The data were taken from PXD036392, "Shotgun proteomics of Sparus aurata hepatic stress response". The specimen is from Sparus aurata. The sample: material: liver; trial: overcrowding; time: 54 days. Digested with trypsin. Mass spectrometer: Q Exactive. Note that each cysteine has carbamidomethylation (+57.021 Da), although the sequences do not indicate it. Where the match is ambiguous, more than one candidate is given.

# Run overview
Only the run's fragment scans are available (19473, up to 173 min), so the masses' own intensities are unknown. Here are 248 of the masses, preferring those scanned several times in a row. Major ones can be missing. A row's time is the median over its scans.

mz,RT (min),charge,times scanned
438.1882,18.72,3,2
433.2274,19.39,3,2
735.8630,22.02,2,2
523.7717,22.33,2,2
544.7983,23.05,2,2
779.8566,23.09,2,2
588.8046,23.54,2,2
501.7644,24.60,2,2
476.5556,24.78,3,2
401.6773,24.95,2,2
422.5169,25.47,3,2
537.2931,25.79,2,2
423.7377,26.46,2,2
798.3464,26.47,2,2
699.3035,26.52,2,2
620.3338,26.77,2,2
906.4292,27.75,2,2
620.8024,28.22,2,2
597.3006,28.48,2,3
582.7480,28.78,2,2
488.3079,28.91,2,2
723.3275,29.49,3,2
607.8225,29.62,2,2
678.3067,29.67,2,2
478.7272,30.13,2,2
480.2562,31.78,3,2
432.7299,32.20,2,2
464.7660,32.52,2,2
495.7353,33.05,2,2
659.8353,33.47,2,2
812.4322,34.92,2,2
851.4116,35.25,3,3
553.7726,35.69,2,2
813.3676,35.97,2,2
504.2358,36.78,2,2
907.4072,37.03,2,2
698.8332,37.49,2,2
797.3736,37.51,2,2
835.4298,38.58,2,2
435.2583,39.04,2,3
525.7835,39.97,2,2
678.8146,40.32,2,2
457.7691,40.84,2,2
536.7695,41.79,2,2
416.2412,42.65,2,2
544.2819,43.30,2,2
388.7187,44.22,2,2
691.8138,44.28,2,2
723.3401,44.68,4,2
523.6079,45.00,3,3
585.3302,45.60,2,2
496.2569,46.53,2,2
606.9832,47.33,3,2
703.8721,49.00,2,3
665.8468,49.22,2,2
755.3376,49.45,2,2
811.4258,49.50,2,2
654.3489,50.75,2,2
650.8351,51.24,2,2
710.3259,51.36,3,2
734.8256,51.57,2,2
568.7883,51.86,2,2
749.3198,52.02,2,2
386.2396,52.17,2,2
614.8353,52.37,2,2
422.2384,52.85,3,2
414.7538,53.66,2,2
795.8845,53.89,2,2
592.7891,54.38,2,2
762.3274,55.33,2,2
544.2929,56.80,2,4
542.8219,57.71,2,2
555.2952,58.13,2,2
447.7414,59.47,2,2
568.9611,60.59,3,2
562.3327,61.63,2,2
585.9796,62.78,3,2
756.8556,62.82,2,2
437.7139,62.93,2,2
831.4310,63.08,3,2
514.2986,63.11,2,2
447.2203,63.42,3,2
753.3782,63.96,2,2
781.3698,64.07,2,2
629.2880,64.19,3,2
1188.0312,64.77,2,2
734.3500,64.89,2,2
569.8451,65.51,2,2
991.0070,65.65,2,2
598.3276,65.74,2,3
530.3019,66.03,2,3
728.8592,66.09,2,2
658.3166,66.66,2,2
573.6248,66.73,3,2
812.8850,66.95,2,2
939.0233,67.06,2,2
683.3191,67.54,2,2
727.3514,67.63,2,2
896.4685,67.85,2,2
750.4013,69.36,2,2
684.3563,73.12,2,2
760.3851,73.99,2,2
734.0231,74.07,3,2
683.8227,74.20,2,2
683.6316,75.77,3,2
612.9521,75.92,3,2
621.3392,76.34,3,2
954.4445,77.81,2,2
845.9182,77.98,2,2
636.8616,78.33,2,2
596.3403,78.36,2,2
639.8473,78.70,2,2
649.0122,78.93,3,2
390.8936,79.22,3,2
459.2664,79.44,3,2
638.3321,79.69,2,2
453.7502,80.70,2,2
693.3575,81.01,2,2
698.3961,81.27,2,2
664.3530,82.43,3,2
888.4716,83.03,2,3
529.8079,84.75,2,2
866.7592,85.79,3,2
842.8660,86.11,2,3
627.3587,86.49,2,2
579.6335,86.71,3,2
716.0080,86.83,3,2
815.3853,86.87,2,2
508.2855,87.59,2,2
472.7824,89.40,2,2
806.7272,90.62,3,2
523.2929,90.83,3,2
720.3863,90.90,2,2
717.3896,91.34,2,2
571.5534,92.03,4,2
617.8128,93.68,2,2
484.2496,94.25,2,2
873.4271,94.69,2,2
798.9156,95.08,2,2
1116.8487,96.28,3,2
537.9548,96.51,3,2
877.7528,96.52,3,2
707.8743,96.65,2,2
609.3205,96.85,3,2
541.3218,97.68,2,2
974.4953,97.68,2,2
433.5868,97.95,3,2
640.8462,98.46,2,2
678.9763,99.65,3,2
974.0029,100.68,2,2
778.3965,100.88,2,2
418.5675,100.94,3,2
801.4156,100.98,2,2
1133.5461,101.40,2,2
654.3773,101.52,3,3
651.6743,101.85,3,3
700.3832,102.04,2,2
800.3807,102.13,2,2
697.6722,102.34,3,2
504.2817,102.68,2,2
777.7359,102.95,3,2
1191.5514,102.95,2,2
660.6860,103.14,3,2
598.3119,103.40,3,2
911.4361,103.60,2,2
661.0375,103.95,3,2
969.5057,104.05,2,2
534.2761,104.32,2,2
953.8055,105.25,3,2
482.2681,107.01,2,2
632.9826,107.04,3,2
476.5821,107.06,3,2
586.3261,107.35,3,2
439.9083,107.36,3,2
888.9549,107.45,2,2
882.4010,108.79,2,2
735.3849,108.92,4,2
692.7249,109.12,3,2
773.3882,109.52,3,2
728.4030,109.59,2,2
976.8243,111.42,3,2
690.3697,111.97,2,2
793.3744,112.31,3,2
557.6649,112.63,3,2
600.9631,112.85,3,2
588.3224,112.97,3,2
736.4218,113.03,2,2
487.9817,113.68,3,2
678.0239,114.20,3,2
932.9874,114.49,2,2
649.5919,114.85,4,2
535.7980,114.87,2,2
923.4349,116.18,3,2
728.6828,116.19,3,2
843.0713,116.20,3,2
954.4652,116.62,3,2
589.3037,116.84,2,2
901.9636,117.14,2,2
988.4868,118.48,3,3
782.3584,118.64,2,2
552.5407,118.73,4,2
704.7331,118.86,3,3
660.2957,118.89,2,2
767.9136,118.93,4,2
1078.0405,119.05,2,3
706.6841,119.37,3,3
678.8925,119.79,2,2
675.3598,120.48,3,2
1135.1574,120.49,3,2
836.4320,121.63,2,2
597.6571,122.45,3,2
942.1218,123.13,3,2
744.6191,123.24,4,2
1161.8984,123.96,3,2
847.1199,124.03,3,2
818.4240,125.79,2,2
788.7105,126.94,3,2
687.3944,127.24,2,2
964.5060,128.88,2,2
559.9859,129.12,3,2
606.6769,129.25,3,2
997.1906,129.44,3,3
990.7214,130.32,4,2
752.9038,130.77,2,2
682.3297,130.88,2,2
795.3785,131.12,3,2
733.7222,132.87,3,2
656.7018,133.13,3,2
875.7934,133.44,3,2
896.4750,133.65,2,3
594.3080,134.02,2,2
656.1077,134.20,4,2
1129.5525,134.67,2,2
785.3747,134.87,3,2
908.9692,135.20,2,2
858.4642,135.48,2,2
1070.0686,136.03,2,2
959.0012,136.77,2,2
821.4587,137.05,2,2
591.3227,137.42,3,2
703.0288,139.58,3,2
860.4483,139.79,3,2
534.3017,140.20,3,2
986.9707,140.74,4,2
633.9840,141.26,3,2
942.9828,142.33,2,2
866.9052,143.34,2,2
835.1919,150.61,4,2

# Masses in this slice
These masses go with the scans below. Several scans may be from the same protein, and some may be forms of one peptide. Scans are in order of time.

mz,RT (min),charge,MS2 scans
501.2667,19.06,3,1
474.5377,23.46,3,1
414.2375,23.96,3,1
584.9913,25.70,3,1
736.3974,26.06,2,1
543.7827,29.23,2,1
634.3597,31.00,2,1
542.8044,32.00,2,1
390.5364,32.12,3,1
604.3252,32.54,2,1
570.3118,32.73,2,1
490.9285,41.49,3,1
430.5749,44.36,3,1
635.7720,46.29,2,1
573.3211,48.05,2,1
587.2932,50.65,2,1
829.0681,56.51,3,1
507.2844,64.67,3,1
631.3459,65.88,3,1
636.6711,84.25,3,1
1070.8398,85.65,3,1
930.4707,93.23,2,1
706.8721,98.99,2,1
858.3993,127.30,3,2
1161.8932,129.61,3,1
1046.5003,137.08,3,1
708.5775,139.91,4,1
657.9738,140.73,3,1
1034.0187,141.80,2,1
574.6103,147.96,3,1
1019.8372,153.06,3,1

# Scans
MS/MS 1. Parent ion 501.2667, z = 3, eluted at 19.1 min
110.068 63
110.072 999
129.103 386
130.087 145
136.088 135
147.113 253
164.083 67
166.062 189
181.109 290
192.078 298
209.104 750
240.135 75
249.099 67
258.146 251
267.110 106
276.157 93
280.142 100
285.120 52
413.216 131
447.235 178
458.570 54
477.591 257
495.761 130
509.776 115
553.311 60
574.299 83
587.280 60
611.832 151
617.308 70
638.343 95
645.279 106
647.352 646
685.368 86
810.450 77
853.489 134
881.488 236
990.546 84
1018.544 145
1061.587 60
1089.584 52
Matches:
  AHATIRENPVHEK - near certain, 99%
Annotation:
m/z 110.072: imm. H
m/z 209.104: b2
m/z 647.352: y11(2+)
m/z 129.103: y1-H2O
m/z 181.109: a2
m/z 477.591: y12(3+)
m/z 147.113: y1
m/z 258.146: y2-H2O
m/z 447.235: b8(2+)
m/z 611.832: y10(2+)
m/z 130.087: y1-NH3
m/z 413.216: y3
m/z 495.761: b9(2+)
m/z 267.110: HE internal
m/z 280.142: b3
m/z 638.343: y11-H2O(2+)
m/z 276.157: y2
m/z 249.099: HE-H2O internal
m/z 1061.587: a10
m/z 1089.584: b10

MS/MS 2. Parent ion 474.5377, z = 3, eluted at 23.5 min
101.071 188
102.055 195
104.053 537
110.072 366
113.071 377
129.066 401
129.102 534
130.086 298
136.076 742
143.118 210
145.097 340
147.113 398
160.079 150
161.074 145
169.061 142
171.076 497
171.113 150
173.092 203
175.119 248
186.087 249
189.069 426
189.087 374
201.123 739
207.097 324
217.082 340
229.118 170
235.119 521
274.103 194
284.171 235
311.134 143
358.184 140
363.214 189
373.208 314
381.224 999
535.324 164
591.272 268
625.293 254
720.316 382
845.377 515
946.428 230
Matches:
  TDGMATGYEDPHK - near certain, 99%
Annotation:
m/z 381.224: y3
m/z 136.076: imm. Y
m/z 104.053: imm. M
m/z 129.102: y1-H2O
m/z 235.119: PH internal
m/z 845.377: y7
m/z 189.069: GM internal
m/z 147.113: y1
m/z 189.087: a2
m/z 110.072: imm. H
m/z 145.097: AT-CO internal
m/z 217.082: b2
m/z 130.086: y1-NH3
m/z 625.293: y5
m/z 284.171: y2
m/z 946.428: y8
m/z 173.092: AT internal
m/z 102.055: imm. E
m/z 274.103: b3
m/z 363.214: y3-H2O
m/z 161.074: GM-CO internal

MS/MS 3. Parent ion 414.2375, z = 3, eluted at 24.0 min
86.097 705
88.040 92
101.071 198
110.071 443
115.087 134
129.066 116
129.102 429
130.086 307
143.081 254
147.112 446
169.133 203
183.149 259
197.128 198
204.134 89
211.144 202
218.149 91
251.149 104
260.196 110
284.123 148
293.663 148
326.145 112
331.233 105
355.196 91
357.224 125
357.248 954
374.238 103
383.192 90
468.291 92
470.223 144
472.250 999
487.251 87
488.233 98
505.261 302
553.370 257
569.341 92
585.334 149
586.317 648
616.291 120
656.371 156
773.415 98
Matches:
  RTVDLSTHLAK - near certain, 99%
Annotation:
m/z 472.250: b4
m/z 86.097: imm. L/I
m/z 147.112: y1
m/z 110.071: imm. H
m/z 129.102: y1-H2O
m/z 130.086: y1-NH3
m/z 656.371: y6
m/z 585.334: b5
m/z 357.224: b3
m/z 326.145: STH internal
m/z 331.233: y3
m/z 251.149: HL internal
m/z 773.415: b7
m/z 569.341: y5
m/z 88.040: imm. D
m/z 468.291: y4
m/z 218.149: y2

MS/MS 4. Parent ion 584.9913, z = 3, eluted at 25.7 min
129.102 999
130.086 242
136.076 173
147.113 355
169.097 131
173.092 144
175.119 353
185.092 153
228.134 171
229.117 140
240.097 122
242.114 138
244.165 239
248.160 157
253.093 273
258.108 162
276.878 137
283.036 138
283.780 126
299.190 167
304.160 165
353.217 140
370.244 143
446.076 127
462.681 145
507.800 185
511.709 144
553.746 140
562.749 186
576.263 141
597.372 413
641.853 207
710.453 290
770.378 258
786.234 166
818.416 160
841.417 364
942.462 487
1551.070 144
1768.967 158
Matches:
  KLQVQLTTAEQQHTK - near certain, 99%
Annotation:
m/z 129.102: y1-H2O
m/z 942.462: y8
m/z 597.372: b5
m/z 841.417: y7
m/z 147.113: y1
m/z 710.453: b6
m/z 770.378: y6
m/z 130.086: y1-NH3
m/z 299.190: b5(2+)
m/z 248.160: y2
m/z 370.244: b3
m/z 353.217: b3-NH3

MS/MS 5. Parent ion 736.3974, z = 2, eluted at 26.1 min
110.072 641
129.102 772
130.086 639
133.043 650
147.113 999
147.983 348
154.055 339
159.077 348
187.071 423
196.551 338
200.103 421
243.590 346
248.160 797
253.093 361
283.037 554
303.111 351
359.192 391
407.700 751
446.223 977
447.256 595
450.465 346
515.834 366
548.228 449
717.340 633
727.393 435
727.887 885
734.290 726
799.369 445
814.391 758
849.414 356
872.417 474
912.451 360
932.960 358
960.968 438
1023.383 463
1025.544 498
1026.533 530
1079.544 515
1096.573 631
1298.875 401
Matches:
  QQREEQLLAQTK - near certain, 99%
Annotation:
m/z 147.113: y1
m/z 727.887: parent-NH3(2+)
m/z 248.160: y2
m/z 129.102: y1-H2O
m/z 130.086: y1-NH3
m/z 1096.573: b9
m/z 447.256: y4
m/z 1079.544: b9-NH3
m/z 1025.544: b8
m/z 799.369: b6
m/z 727.393: parent-H2O(2+)
m/z 359.192: y3-NH3
m/z 912.451: b7

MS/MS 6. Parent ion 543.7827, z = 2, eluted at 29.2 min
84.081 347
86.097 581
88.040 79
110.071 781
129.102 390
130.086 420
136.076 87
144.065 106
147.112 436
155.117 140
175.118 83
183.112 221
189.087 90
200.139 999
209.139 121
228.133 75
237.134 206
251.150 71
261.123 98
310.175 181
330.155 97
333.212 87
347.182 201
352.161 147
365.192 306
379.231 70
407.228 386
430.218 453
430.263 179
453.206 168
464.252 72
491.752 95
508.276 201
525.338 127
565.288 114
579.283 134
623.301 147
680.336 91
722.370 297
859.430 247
Matches:
  NIHVDTPYK - near certain, 99%
Annotation:
m/z 200.139: a2
m/z 110.071: imm. H
m/z 86.097: imm. L/I
m/z 430.218: y7(2+)
m/z 147.112: y1
m/z 130.086: y1-NH3
m/z 129.102: y1-H2O
m/z 407.228: y3
m/z 84.081: imm. K-NH3
m/z 365.192: b3
m/z 722.370: y6
m/z 859.430: y7
m/z 237.134: HV internal
m/z 347.182: b3-H2O
m/z 508.276: y4
m/z 310.175: y2
m/z 453.206: HVDT internal
m/z 352.161: HVD internal
m/z 623.301: y5
m/z 579.283: b5
m/z 209.139: HV-CO internal
m/z 261.123: PY internal
m/z 680.336: b6
m/z 136.076: imm. Y
m/z 88.040: imm. D
m/z 228.133: b2
m/z 251.150: IH internal

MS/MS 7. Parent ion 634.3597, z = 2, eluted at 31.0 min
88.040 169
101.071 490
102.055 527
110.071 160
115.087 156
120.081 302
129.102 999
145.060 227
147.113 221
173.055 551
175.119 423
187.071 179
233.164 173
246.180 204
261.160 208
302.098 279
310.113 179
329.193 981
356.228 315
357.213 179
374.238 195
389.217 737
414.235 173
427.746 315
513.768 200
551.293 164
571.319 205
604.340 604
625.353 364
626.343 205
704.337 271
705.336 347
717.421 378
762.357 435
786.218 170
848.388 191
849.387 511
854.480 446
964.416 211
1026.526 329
Matches:
  KLGDHITNLTR - near certain, 99%
Annotation:
m/z 604.340: y5
m/z 854.480: y7
m/z 175.119: y1
m/z 717.421: y6
m/z 625.353: parent-H2O(2+)
m/z 1026.526: y9
m/z 427.746: y7(2+)
m/z 513.768: y9(2+)
m/z 310.113: GDH internal
m/z 414.235: b4
m/z 88.040: imm. D
m/z 551.293: b5
m/z 110.071: imm. H

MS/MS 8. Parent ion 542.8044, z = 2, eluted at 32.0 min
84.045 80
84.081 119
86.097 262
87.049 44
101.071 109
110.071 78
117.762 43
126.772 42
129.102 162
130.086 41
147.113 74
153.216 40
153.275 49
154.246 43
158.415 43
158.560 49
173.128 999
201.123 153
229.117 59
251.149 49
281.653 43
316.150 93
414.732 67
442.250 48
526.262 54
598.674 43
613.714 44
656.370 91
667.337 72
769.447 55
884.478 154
Relative to scan 3, this peptide measures about 156.10 Da lighter. Shared peaks include that scan's y1 and y6. Moved by the same mass: scan 3's b3 to 201.123 (b2 here), b4 to 316.150 (b3 here).
Matches:
  TVDLSTHLAK - very likely, 90%
Annotation:
m/z 173.128: a2
m/z 86.097: imm. L/I
m/z 129.102: y1-H2O
m/z 884.478: y8
m/z 201.123: b2
m/z 84.081: imm. K-NH3
m/z 316.150: b3
m/z 656.370: y6
m/z 110.071: imm. H
m/z 147.113: y1
m/z 229.117: DL internal
m/z 251.149: HL internal
m/z 130.086: y1-NH3

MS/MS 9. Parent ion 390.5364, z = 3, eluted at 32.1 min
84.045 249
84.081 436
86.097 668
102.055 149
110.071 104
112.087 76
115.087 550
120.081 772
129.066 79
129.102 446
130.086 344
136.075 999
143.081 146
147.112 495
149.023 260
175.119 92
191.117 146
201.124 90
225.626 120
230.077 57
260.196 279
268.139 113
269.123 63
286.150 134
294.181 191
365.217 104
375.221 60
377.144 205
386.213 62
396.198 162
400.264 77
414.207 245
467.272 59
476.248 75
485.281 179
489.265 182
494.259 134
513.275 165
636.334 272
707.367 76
Matches:
  ERQVYEAFK - near certain, 99%
Annotation:
m/z 136.075: imm. Y
m/z 120.081: imm. F
m/z 147.112: y1
m/z 129.102: y1-H2O
m/z 84.081: imm. K-NH3
m/z 130.086: y1-NH3
m/z 84.045: imm. E-H2O
m/z 414.207: b3
m/z 294.181: y2
m/z 485.281: a4
m/z 513.275: b4
m/z 396.198: b3-H2O
m/z 102.055: a1
m/z 494.259: y4
m/z 286.150: b2
m/z 268.139: b2-H2O
m/z 365.217: y3
m/z 112.087: imm. R-NH3
m/z 476.248: y4-H2O
m/z 269.123: b2-NH3
m/z 386.213: a3

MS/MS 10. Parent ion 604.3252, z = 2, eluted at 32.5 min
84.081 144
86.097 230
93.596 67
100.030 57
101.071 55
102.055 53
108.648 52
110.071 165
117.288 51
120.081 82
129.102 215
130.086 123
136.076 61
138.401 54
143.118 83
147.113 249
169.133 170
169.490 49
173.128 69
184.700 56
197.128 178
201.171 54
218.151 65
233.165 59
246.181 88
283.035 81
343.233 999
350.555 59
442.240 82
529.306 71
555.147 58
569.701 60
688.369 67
Matches: unassigned

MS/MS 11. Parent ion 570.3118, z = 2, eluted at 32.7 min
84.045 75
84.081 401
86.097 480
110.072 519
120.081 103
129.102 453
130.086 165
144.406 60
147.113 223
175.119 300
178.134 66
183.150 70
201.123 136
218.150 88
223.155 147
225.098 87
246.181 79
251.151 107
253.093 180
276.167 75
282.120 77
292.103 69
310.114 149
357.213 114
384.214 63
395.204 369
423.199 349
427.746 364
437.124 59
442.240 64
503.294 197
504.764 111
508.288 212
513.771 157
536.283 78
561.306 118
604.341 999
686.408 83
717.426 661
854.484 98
Against scan 7, this peptide measures about 128.10 Da lighter. Recurring here: scan 7's y1, y5, y6, y7, y7(2+) and y9(2+). Shifted by that mass: that scan's b5 to 423.199 (b4 here).
Matches:
  LGDHITNLTR - near certain, 99%
Annotation:
m/z 604.341: y5
m/z 717.426: y6
m/z 110.072: imm. H
m/z 86.097: imm. L/I
m/z 395.204: a4
m/z 427.746: y7(2+)
m/z 423.199: b4
m/z 175.119: y1
m/z 508.288: a5
m/z 503.294: y4
m/z 253.093: DH internal
m/z 513.771: y9(2+)
m/z 310.114: GDH internal
m/z 223.155: HI-CO internal
m/z 561.306: parent-H2O(2+)
m/z 504.764: y9-H2O(2+)
m/z 251.151: HI internal
m/z 854.484: y7
m/z 225.098: DH-CO internal
m/z 536.283: b5
m/z 276.167: y2

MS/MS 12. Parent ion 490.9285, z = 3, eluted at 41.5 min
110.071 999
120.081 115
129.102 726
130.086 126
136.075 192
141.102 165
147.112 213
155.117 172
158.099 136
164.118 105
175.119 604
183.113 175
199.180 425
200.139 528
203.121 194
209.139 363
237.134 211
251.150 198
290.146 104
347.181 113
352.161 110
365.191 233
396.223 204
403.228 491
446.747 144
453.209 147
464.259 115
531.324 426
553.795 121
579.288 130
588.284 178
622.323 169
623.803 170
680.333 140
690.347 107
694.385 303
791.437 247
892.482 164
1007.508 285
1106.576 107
Relative to scan 6, the neutral mass is about 384.21 Da heavier. Recurring here: scan 6's b3, b5 and b6. Shifted by that mass: scan 6's y1 to 531.324 (y4 here), y2 to 694.385 (y5 here), y3 to 791.437 (y6 here), y4 to 892.482 (y7 here), y5 to 1007.508 (y8 here).
Matches:
  NIHVDTPYKIDR - near certain, 99%
Annotation:
m/z 110.071: imm. H
m/z 175.119: y1
m/z 200.139: a2
m/z 403.228: y3
m/z 531.324: y4
m/z 209.139: HV-CO internal
m/z 694.385: y5
m/z 1007.508: y8
m/z 791.437: y6
m/z 365.191: b3
m/z 237.134: HV internal
m/z 396.223: y6(2+)
m/z 251.150: IH internal
m/z 136.075: imm. Y
m/z 622.323: y10(2+)
m/z 892.482: y7
m/z 453.209: HVDT internal
m/z 446.747: y7(2+)
m/z 680.333: b6
m/z 579.288: b5
m/z 553.795: y9(2+)
m/z 464.259: b4
m/z 347.181: b3-H2O
m/z 352.161: HVD internal
m/z 1106.576: y9
m/z 290.146: y2

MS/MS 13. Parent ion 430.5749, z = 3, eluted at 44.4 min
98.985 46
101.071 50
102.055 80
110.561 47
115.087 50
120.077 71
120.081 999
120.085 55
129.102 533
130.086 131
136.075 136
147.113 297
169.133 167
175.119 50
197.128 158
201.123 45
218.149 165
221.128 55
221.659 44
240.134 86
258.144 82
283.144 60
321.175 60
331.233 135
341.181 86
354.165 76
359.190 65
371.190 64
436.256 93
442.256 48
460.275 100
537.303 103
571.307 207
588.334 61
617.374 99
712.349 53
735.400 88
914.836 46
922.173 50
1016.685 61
Matches:
  EKPVTFQELAK - near certain, 99%
Annotation:
m/z 120.081: imm. F
m/z 129.102: y1-H2O
m/z 147.113: y1
m/z 571.307: y5-NH3
m/z 169.133: PV-CO internal
m/z 218.149: y2
m/z 197.128: PV internal
m/z 331.233: y3
m/z 130.086: y1-NH3
m/z 537.303: b5-H2O
m/z 460.275: y4
m/z 436.256: b4-H2O
m/z 735.400: y6
m/z 240.134: b2-H2O
m/z 258.144: b2
m/z 102.055: a1
m/z 371.190: QEL internal
m/z 588.334: y5
m/z 101.071: imm. Q
m/z 201.123: y2-NH3

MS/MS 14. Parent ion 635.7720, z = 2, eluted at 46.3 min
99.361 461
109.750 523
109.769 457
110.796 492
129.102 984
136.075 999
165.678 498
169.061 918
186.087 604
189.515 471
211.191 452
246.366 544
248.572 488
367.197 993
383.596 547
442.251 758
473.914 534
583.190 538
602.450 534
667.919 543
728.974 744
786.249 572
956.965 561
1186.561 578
Matches:
  GQYDYNYGYK - toss-up, 60%
Annotation:
m/z 136.075: imm. Y
m/z 367.197: y3
m/z 129.102: y1-H2O
m/z 169.061: b2-NH3
m/z 186.087: b2

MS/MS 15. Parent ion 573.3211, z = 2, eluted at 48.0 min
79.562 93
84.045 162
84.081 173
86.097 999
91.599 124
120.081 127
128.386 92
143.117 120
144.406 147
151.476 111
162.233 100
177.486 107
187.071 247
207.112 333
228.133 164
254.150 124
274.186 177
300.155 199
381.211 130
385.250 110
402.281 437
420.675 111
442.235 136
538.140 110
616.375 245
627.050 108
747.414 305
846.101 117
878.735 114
Matches:
  EGLVMVDVRK - near certain, 99%
Annotation:
m/z 86.097: imm. L/I
m/z 402.281: y3
m/z 747.414: y6
m/z 187.071: b2
m/z 616.375: y5
m/z 300.155: b3
m/z 84.081: imm. K-NH3
m/z 84.045: imm. E-H2O
m/z 381.211: b4-H2O
m/z 385.250: y3-NH3

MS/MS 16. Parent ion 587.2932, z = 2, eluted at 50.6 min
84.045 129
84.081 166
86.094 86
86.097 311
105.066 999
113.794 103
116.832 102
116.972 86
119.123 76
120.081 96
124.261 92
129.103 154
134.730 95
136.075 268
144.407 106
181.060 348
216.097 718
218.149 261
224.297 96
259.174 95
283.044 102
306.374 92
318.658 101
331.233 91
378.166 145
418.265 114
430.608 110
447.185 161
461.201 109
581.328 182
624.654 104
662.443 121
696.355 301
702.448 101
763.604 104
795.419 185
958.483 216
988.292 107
Matches:
  SQYVDYSIAK - near certain, 99%
Annotation:
m/z 216.097: b2
m/z 86.097: imm. L/I
m/z 696.355: y6
m/z 136.075: imm. Y
m/z 218.149: y2
m/z 958.483: y8
m/z 795.419: y7
m/z 581.328: y5
m/z 84.081: imm. K-NH3
m/z 129.103: y1-H2O
m/z 378.166: YVD internal
m/z 84.045: imm. Q-NH3
m/z 418.265: y4
m/z 461.201: b4-NH3
m/z 331.233: y3

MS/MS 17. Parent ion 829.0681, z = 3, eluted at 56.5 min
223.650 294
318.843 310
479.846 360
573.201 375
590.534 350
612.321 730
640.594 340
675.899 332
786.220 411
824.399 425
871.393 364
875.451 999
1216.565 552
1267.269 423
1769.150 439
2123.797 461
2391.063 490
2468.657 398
Matches:
  RAAQGQPDTKDTPDEPWAFQAR - toss-up, 60%
Annotation:
m/z 875.451: y7
m/z 612.321: b6
m/z 1216.565: y10
m/z 824.399: b8

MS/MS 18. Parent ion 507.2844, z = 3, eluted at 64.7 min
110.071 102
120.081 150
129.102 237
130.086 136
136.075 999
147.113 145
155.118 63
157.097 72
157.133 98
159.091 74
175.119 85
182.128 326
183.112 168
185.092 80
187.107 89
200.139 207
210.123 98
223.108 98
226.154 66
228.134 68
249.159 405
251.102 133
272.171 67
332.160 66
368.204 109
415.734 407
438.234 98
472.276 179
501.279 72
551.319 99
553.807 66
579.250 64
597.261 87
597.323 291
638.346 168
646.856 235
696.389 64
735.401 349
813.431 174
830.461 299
Matches:
  QVVSYLPAYARPR - near certain, 99%
Annotation:
m/z 136.075: imm. Y
m/z 415.734: y7(2+)
m/z 830.461: y7
m/z 597.323: y10(2+)
m/z 646.856: y11(2+)
m/z 200.139: a2
m/z 472.276: y8(2+)
m/z 813.431: y7-NH3
m/z 638.346: y11-NH3(2+)
m/z 251.102: SY internal
m/z 210.123: b2-H2O
m/z 223.108: SY-CO internal
m/z 187.107: VS internal
m/z 175.119: y1
m/z 501.279: parent-H2O(3+)
m/z 228.134: b2
m/z 272.171: y2
m/z 553.807: y9(2+)
m/z 332.160: PAY internal
m/z 696.389: y12(2+)

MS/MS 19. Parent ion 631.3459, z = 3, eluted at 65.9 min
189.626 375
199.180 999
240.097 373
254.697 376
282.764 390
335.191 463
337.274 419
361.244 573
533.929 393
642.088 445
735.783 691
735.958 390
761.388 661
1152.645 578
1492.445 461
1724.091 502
Matches:
  LLQQQEQDQGLHLTIK - toss-up, 50%
Annotation:
m/z 199.180: a2
m/z 1152.645: y10
m/z 361.244: y3

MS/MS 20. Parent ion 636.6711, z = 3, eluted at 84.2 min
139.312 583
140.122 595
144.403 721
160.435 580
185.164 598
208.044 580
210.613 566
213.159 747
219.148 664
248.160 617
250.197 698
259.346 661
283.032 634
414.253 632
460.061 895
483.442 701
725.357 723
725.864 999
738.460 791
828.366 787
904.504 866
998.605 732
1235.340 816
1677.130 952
Matches:
  VLFVPYALHDRDAYTK - toss-up, 60%
Annotation:
m/z 725.864: y12(2+) iso1
m/z 213.159: b2
m/z 725.357: y12(2+)
m/z 248.160: y2
m/z 185.164: a2

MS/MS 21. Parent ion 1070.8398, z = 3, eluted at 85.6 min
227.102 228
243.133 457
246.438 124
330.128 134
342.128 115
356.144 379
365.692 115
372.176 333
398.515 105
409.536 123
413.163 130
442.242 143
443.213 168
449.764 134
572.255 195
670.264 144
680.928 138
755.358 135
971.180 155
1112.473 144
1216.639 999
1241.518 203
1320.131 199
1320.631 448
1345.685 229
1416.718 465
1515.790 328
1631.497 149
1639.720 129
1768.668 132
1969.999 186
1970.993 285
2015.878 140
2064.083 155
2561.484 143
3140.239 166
Matches:
  LEEAEPDEAGAEPEEVVAEPETEVVESAKK - very likely, 90%
Annotation:
m/z 1216.639: y11
m/z 1416.718: y13
m/z 243.133: b2
m/z 1320.631: y25(2+) iso1
m/z 356.144: EPE internal
m/z 372.176: b3
m/z 1515.790: y14
m/z 1970.993: y18 iso1
m/z 1345.685: y12
m/z 227.102: EP internal
m/z 1241.518: b12
m/z 1320.131: y25(2+)
m/z 572.255: b5
m/z 1969.999: y18
m/z 443.213: b4
m/z 1112.473: b11
m/z 330.128: EEA internal
m/z 342.128: EPD internal

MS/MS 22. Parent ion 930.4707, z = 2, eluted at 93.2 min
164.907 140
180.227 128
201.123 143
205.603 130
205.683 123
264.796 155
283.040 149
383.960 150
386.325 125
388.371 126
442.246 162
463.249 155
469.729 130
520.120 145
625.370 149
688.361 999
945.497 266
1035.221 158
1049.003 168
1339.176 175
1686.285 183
Matches:
  DLSDALTQATGVPQTSQK - toss-up, 60%
Annotation:
m/z 688.361: y6
m/z 945.497: y9
m/z 463.249: y4
m/z 201.123: a2

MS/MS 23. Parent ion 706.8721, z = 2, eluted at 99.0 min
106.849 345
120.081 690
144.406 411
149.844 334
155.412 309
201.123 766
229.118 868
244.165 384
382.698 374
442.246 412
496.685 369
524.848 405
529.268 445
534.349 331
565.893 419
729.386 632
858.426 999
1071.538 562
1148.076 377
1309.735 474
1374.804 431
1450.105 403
Matches:
  DLLNVELSPGAER - very likely, 90%
Annotation:
m/z 858.426: y8
m/z 229.118: b2
m/z 201.123: a2
m/z 729.386: y7
m/z 1071.538: y10
m/z 529.268: y5

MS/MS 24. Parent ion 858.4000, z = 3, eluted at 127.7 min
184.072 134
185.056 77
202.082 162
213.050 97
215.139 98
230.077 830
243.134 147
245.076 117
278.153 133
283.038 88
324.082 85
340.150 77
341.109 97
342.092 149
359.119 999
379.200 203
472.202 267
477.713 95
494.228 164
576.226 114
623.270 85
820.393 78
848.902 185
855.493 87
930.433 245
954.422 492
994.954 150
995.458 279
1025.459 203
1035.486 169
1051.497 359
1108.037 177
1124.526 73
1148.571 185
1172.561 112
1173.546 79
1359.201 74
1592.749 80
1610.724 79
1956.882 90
Matches:
  NDEIIEYGPFRDVAPFSEDTMK - near certain, 99%
Annotation:
m/z 359.119: b3
m/z 230.077: b2
m/z 954.422: y8
m/z 1051.497: y18(2+)
m/z 995.458: y17(2+) iso1
m/z 472.202: b4
m/z 930.433: y16(2+)
m/z 379.200: y3
m/z 1025.459: y9
m/z 848.902: y15(2+)
m/z 1108.037: y19(2+)
m/z 494.228: y4
m/z 202.082: a2
m/z 994.954: y17(2+)
m/z 342.092: b3-NH3
m/z 243.134: EI internal
m/z 278.153: y2
m/z 245.076: DE internal
m/z 576.226: PFSED internal
m/z 1172.561: y20(2+)
m/z 215.139: EI-CO internal
m/z 341.109: b3-H2O
m/z 213.050: b2-NH3
m/z 477.713: y8(2+)
m/z 623.270: y5
m/z 820.393: y14(2+)
m/z 1124.526: y10

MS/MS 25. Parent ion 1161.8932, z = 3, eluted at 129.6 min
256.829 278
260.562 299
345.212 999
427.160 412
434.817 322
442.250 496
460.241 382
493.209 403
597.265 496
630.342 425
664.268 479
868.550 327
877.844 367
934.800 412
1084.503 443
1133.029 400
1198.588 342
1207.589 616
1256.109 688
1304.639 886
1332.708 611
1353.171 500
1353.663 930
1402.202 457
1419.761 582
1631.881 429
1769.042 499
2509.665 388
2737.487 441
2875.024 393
Matches:
  SYGPGYGPPPPPPGEYGGHAESPVVMLYGLDPTK - very likely, 90%
Annotation:
m/z 345.212: y3
m/z 1353.663: y26(2+) iso1
m/z 1304.639: y25(2+)
m/z 1256.109: y24(2+)
m/z 1207.589: y23(2+)
m/z 1332.708: y12
m/z 1419.761: y13
m/z 1353.171: y26(2+)
m/z 664.268: b7-H2O
m/z 630.342: y6
m/z 460.241: y4
m/z 1198.588: y23-H2O(2+)

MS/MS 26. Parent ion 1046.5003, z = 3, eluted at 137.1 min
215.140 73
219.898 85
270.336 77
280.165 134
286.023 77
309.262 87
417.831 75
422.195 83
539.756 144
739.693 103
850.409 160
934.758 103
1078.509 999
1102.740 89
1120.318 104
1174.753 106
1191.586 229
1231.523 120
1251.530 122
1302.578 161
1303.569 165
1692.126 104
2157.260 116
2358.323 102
Matches:
  WTSEGEGHFSIAPSPLSYIPMTGTELSDK - toss-up, 60%
Annotation:
m/z 1078.509: y10
m/z 1191.586: y11
m/z 1302.578: b12
m/z 850.409: y8
m/z 539.756: y10(2+)
m/z 1231.523: b11

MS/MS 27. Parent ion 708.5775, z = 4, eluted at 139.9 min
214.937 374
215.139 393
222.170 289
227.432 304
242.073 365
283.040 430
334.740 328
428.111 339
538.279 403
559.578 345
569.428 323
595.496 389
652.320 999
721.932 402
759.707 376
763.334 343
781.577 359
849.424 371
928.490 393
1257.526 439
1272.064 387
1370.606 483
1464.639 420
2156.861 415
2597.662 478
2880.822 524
Matches:
  HIMGVNVSEYMSLLMEEDEDAYKK - toss-up, 60%
Annotation:
m/z 652.320: b6
m/z 1370.606: y11
m/z 1257.526: y10
m/z 538.279: b5

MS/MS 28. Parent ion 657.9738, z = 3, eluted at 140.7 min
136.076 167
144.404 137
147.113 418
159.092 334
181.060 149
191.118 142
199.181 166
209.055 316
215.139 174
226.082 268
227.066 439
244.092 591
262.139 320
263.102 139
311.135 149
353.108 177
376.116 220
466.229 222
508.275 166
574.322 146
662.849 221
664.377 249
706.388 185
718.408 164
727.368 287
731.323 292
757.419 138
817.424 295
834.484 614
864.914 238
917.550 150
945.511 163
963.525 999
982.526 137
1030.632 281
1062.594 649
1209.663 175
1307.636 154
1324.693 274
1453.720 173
Matches:
  DQGSMEDFVEGLRVFDK - near certain, 99%
Annotation:
m/z 963.525: y8
m/z 1062.594: y9
m/z 834.484: y7
m/z 244.092: b2
m/z 227.066: b2-NH3
m/z 147.113: y1
m/z 262.139: y2
m/z 727.368: y12(2+)
m/z 1324.693: y11
m/z 226.082: b2-H2O
m/z 664.377: y5
m/z 864.914: y15(2+)
m/z 662.849: y11(2+)
m/z 376.116: MED internal
m/z 1209.663: y10
m/z 1453.720: y12
m/z 508.275: y4
m/z 945.511: y8-H2O
m/z 263.102: DF internal

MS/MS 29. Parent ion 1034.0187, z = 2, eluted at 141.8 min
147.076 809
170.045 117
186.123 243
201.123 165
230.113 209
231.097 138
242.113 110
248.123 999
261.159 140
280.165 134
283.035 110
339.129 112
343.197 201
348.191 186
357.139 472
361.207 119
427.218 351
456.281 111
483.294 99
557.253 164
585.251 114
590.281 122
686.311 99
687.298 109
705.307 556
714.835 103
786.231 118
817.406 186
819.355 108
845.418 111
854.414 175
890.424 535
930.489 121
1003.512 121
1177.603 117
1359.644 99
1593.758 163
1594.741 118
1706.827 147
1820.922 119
Matches:
  GKPSLEYDPGSDLSFLLTQ - very likely, 90%
Annotation:
m/z 248.123: y2
m/z 147.076: y1
m/z 705.307: PSLEYD internal
m/z 890.424: b8
m/z 357.139: DPGS internal
m/z 427.218: PSLE internal
m/z 186.123: b2
m/z 230.113: y2-H2O
m/z 343.197: y3-H2O
m/z 348.191: LSF internal
m/z 201.123: SL internal
m/z 557.253: PGSDLS internal
m/z 1706.827: b16
m/z 261.159: FL internal
m/z 231.097: y2-NH3
m/z 590.281: PSLEY internal
m/z 361.207: y3
m/z 1177.603: y11
m/z 456.281: y4-H2O
m/z 242.113: PGS internal
m/z 714.835: b14-H2O(2+)
m/z 1359.644: b13
m/z 483.294: b5

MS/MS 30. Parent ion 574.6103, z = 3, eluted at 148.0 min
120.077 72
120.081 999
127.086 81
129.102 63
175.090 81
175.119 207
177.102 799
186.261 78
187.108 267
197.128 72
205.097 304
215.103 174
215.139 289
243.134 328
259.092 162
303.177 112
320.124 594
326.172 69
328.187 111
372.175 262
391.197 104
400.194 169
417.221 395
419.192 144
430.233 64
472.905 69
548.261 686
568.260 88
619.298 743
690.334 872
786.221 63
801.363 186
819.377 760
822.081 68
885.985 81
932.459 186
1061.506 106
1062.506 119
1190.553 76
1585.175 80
Matches:
  GFDVLEEIEAAMNQR - near certain, 99%
Annotation:
m/z 120.081: imm. F
m/z 690.334: y6
m/z 177.102: a2
m/z 819.377: y7
m/z 619.298: y5
m/z 548.261: y4
m/z 320.124: b3
m/z 417.221: y3
m/z 243.134: LE internal
m/z 205.097: b2
m/z 215.139: LE-CO internal
m/z 187.108: DV-CO internal
m/z 372.175: LEE internal
m/z 175.119: y1
m/z 801.363: y7-H2O
m/z 932.459: y8
m/z 215.103: DV internal
m/z 400.194: y3-NH3
m/z 259.092: EE internal
m/z 419.192: b4
m/z 1062.506: y9 iso1
m/z 303.177: y2
m/z 328.187: DVL internal
m/z 1061.506: y9
m/z 391.197: a4
m/z 1190.553: y10

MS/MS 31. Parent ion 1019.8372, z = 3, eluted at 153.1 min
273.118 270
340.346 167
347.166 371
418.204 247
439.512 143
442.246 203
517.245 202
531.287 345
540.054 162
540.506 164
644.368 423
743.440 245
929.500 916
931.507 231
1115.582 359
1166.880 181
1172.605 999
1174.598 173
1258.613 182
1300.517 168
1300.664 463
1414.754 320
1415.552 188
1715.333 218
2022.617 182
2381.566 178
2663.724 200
Matches:
  SANMLAQETAQLEEQLQGWGEVILAGDR - very likely, 90%
Annotation:
m/z 1172.605: y11
m/z 929.500: y9
m/z 1300.664: y12
m/z 644.368: y6
m/z 347.166: y3
m/z 1115.582: y10
m/z 531.287: y5
m/z 273.118: b3
m/z 418.204: y4
m/z 743.440: y7
m/z 517.245: b5
m/z 1258.613: b12

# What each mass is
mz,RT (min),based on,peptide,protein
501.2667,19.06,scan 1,AHATIRENPVHEK,RPL5
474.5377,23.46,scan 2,TDGMATGYEDPHK,HNRNPL
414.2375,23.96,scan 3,RTVDLSTHLAK,RPN1
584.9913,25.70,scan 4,KLQVQLTTAEQQHTK,EEA1
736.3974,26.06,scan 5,QQREEQLLAQTK,EEA1
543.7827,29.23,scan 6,NIHVDTPYK,RPN1
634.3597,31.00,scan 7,KLGDHITNLTR,Ferritin (A0A671X9N9)
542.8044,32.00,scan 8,TVDLSTHLAK,RPN1
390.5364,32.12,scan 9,ERQVYEAFK,SUCLG2
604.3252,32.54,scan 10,unassigned,-
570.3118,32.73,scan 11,LGDHITNLTR,Ferritin (A0A671X9N9)
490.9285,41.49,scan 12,NIHVDTPYKIDR,RPN1
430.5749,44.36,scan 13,EKPVTFQELAK,Solute carrier organic anion transporter family member (A0A671Y4N4)
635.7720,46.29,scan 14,GQYDYNYGYK (uncertain),"LARP1, if the peptide is right"
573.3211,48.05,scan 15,EGLVMVDVRK,SND1
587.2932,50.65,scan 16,SQYVDYSIAK,dkc1
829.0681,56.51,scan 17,RAAQGQPDTKDTPDEPWAFQAR (uncertain),"SND1, if the peptide is right"
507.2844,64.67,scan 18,QVVSYLPAYARPR,long-chain-fatty-acid--CoA ligase (A0A671VW23)
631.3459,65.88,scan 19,LLQQQEQDQGLHLTIK (only a guess),"TGM2, if the peptide is right"
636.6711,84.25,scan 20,VLFVPYALHDRDAYTK (uncertain),"si:dkey-69o16.5, if the peptide is right"
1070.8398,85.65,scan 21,LEEAEPDEAGAEPEEVVAEPETEVVESAKK,dkc1
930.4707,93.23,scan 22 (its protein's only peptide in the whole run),DLSDALTQATGVPQTSQK (uncertain),"BAG1, if the peptide is right (rests on one peptide)"
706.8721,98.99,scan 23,DLLNVELSPGAER,TGM2
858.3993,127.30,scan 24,NDEIIEYGPFRDVAPFSEDTMK,RPN1
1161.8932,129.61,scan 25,SYGPGYGPPPPPPGEYGGHAESPVVMLYGLDPTK,HNRNPL
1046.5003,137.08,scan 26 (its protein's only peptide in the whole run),WTSEGEGHFSIAPSPLSYIPMTGTELSDK (uncertain),"Uncharacterized protein (A0A671VJU6), if the peptide is right (rests on one peptide)"
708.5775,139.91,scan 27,HIMGVNVSEYMSLLMEEDEDAYKK (uncertain),"RPL5, if the peptide is right"
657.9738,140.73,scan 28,DQGSMEDFVEGLRVFDK,EF-hand domain-containing protein (A0A671X442)
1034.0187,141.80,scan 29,GKPSLEYDPGSDLSFLLTQ,si:dkey-69o16.5
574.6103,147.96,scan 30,GFDVLEEIEAAMNQR,PARP3
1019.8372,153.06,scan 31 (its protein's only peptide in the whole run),SANMLAQETAQLEEQLQGWGEVILAGDR,ARL6IP1 (rests on one peptide)

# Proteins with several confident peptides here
- Scans 2 and 25: 2 peptides of Heterogeneous nuclear ribonucleoprotein L (HNRNPL, A0A671URG9). These scans cover residues 21-33 and 296-329 of its 552 residues.
- Scans 3, 6, 8, 12 and 24: 5 peptides of Dolichyl-diphosphooligosaccharide--protein glycosyltransferase subunit 1 (RPN1, A0A671VF76). These scans cover residues 38-48, 191-212 and 377-388 of its 604 residues.
- Scans 4 and 5: 2 peptides of Early endosome antigen 1 (EEA1, A0A671X967). These scans cover residues 917-931 and 1190-1201 of its 1400 residues.
- Scans 7 and 11: 2 peptides of Ferritin (LOC115576013, A0A671X9N9). These scans cover residues 147-157 of its 179 residues.
- Scans 16 and 21: 2 peptides of H/ACA ribonucleoprotein complex subunit DKC1 (dkc1, A0A671YGE6). These scans cover residues 437-446 and 496-525 of its 539 residues.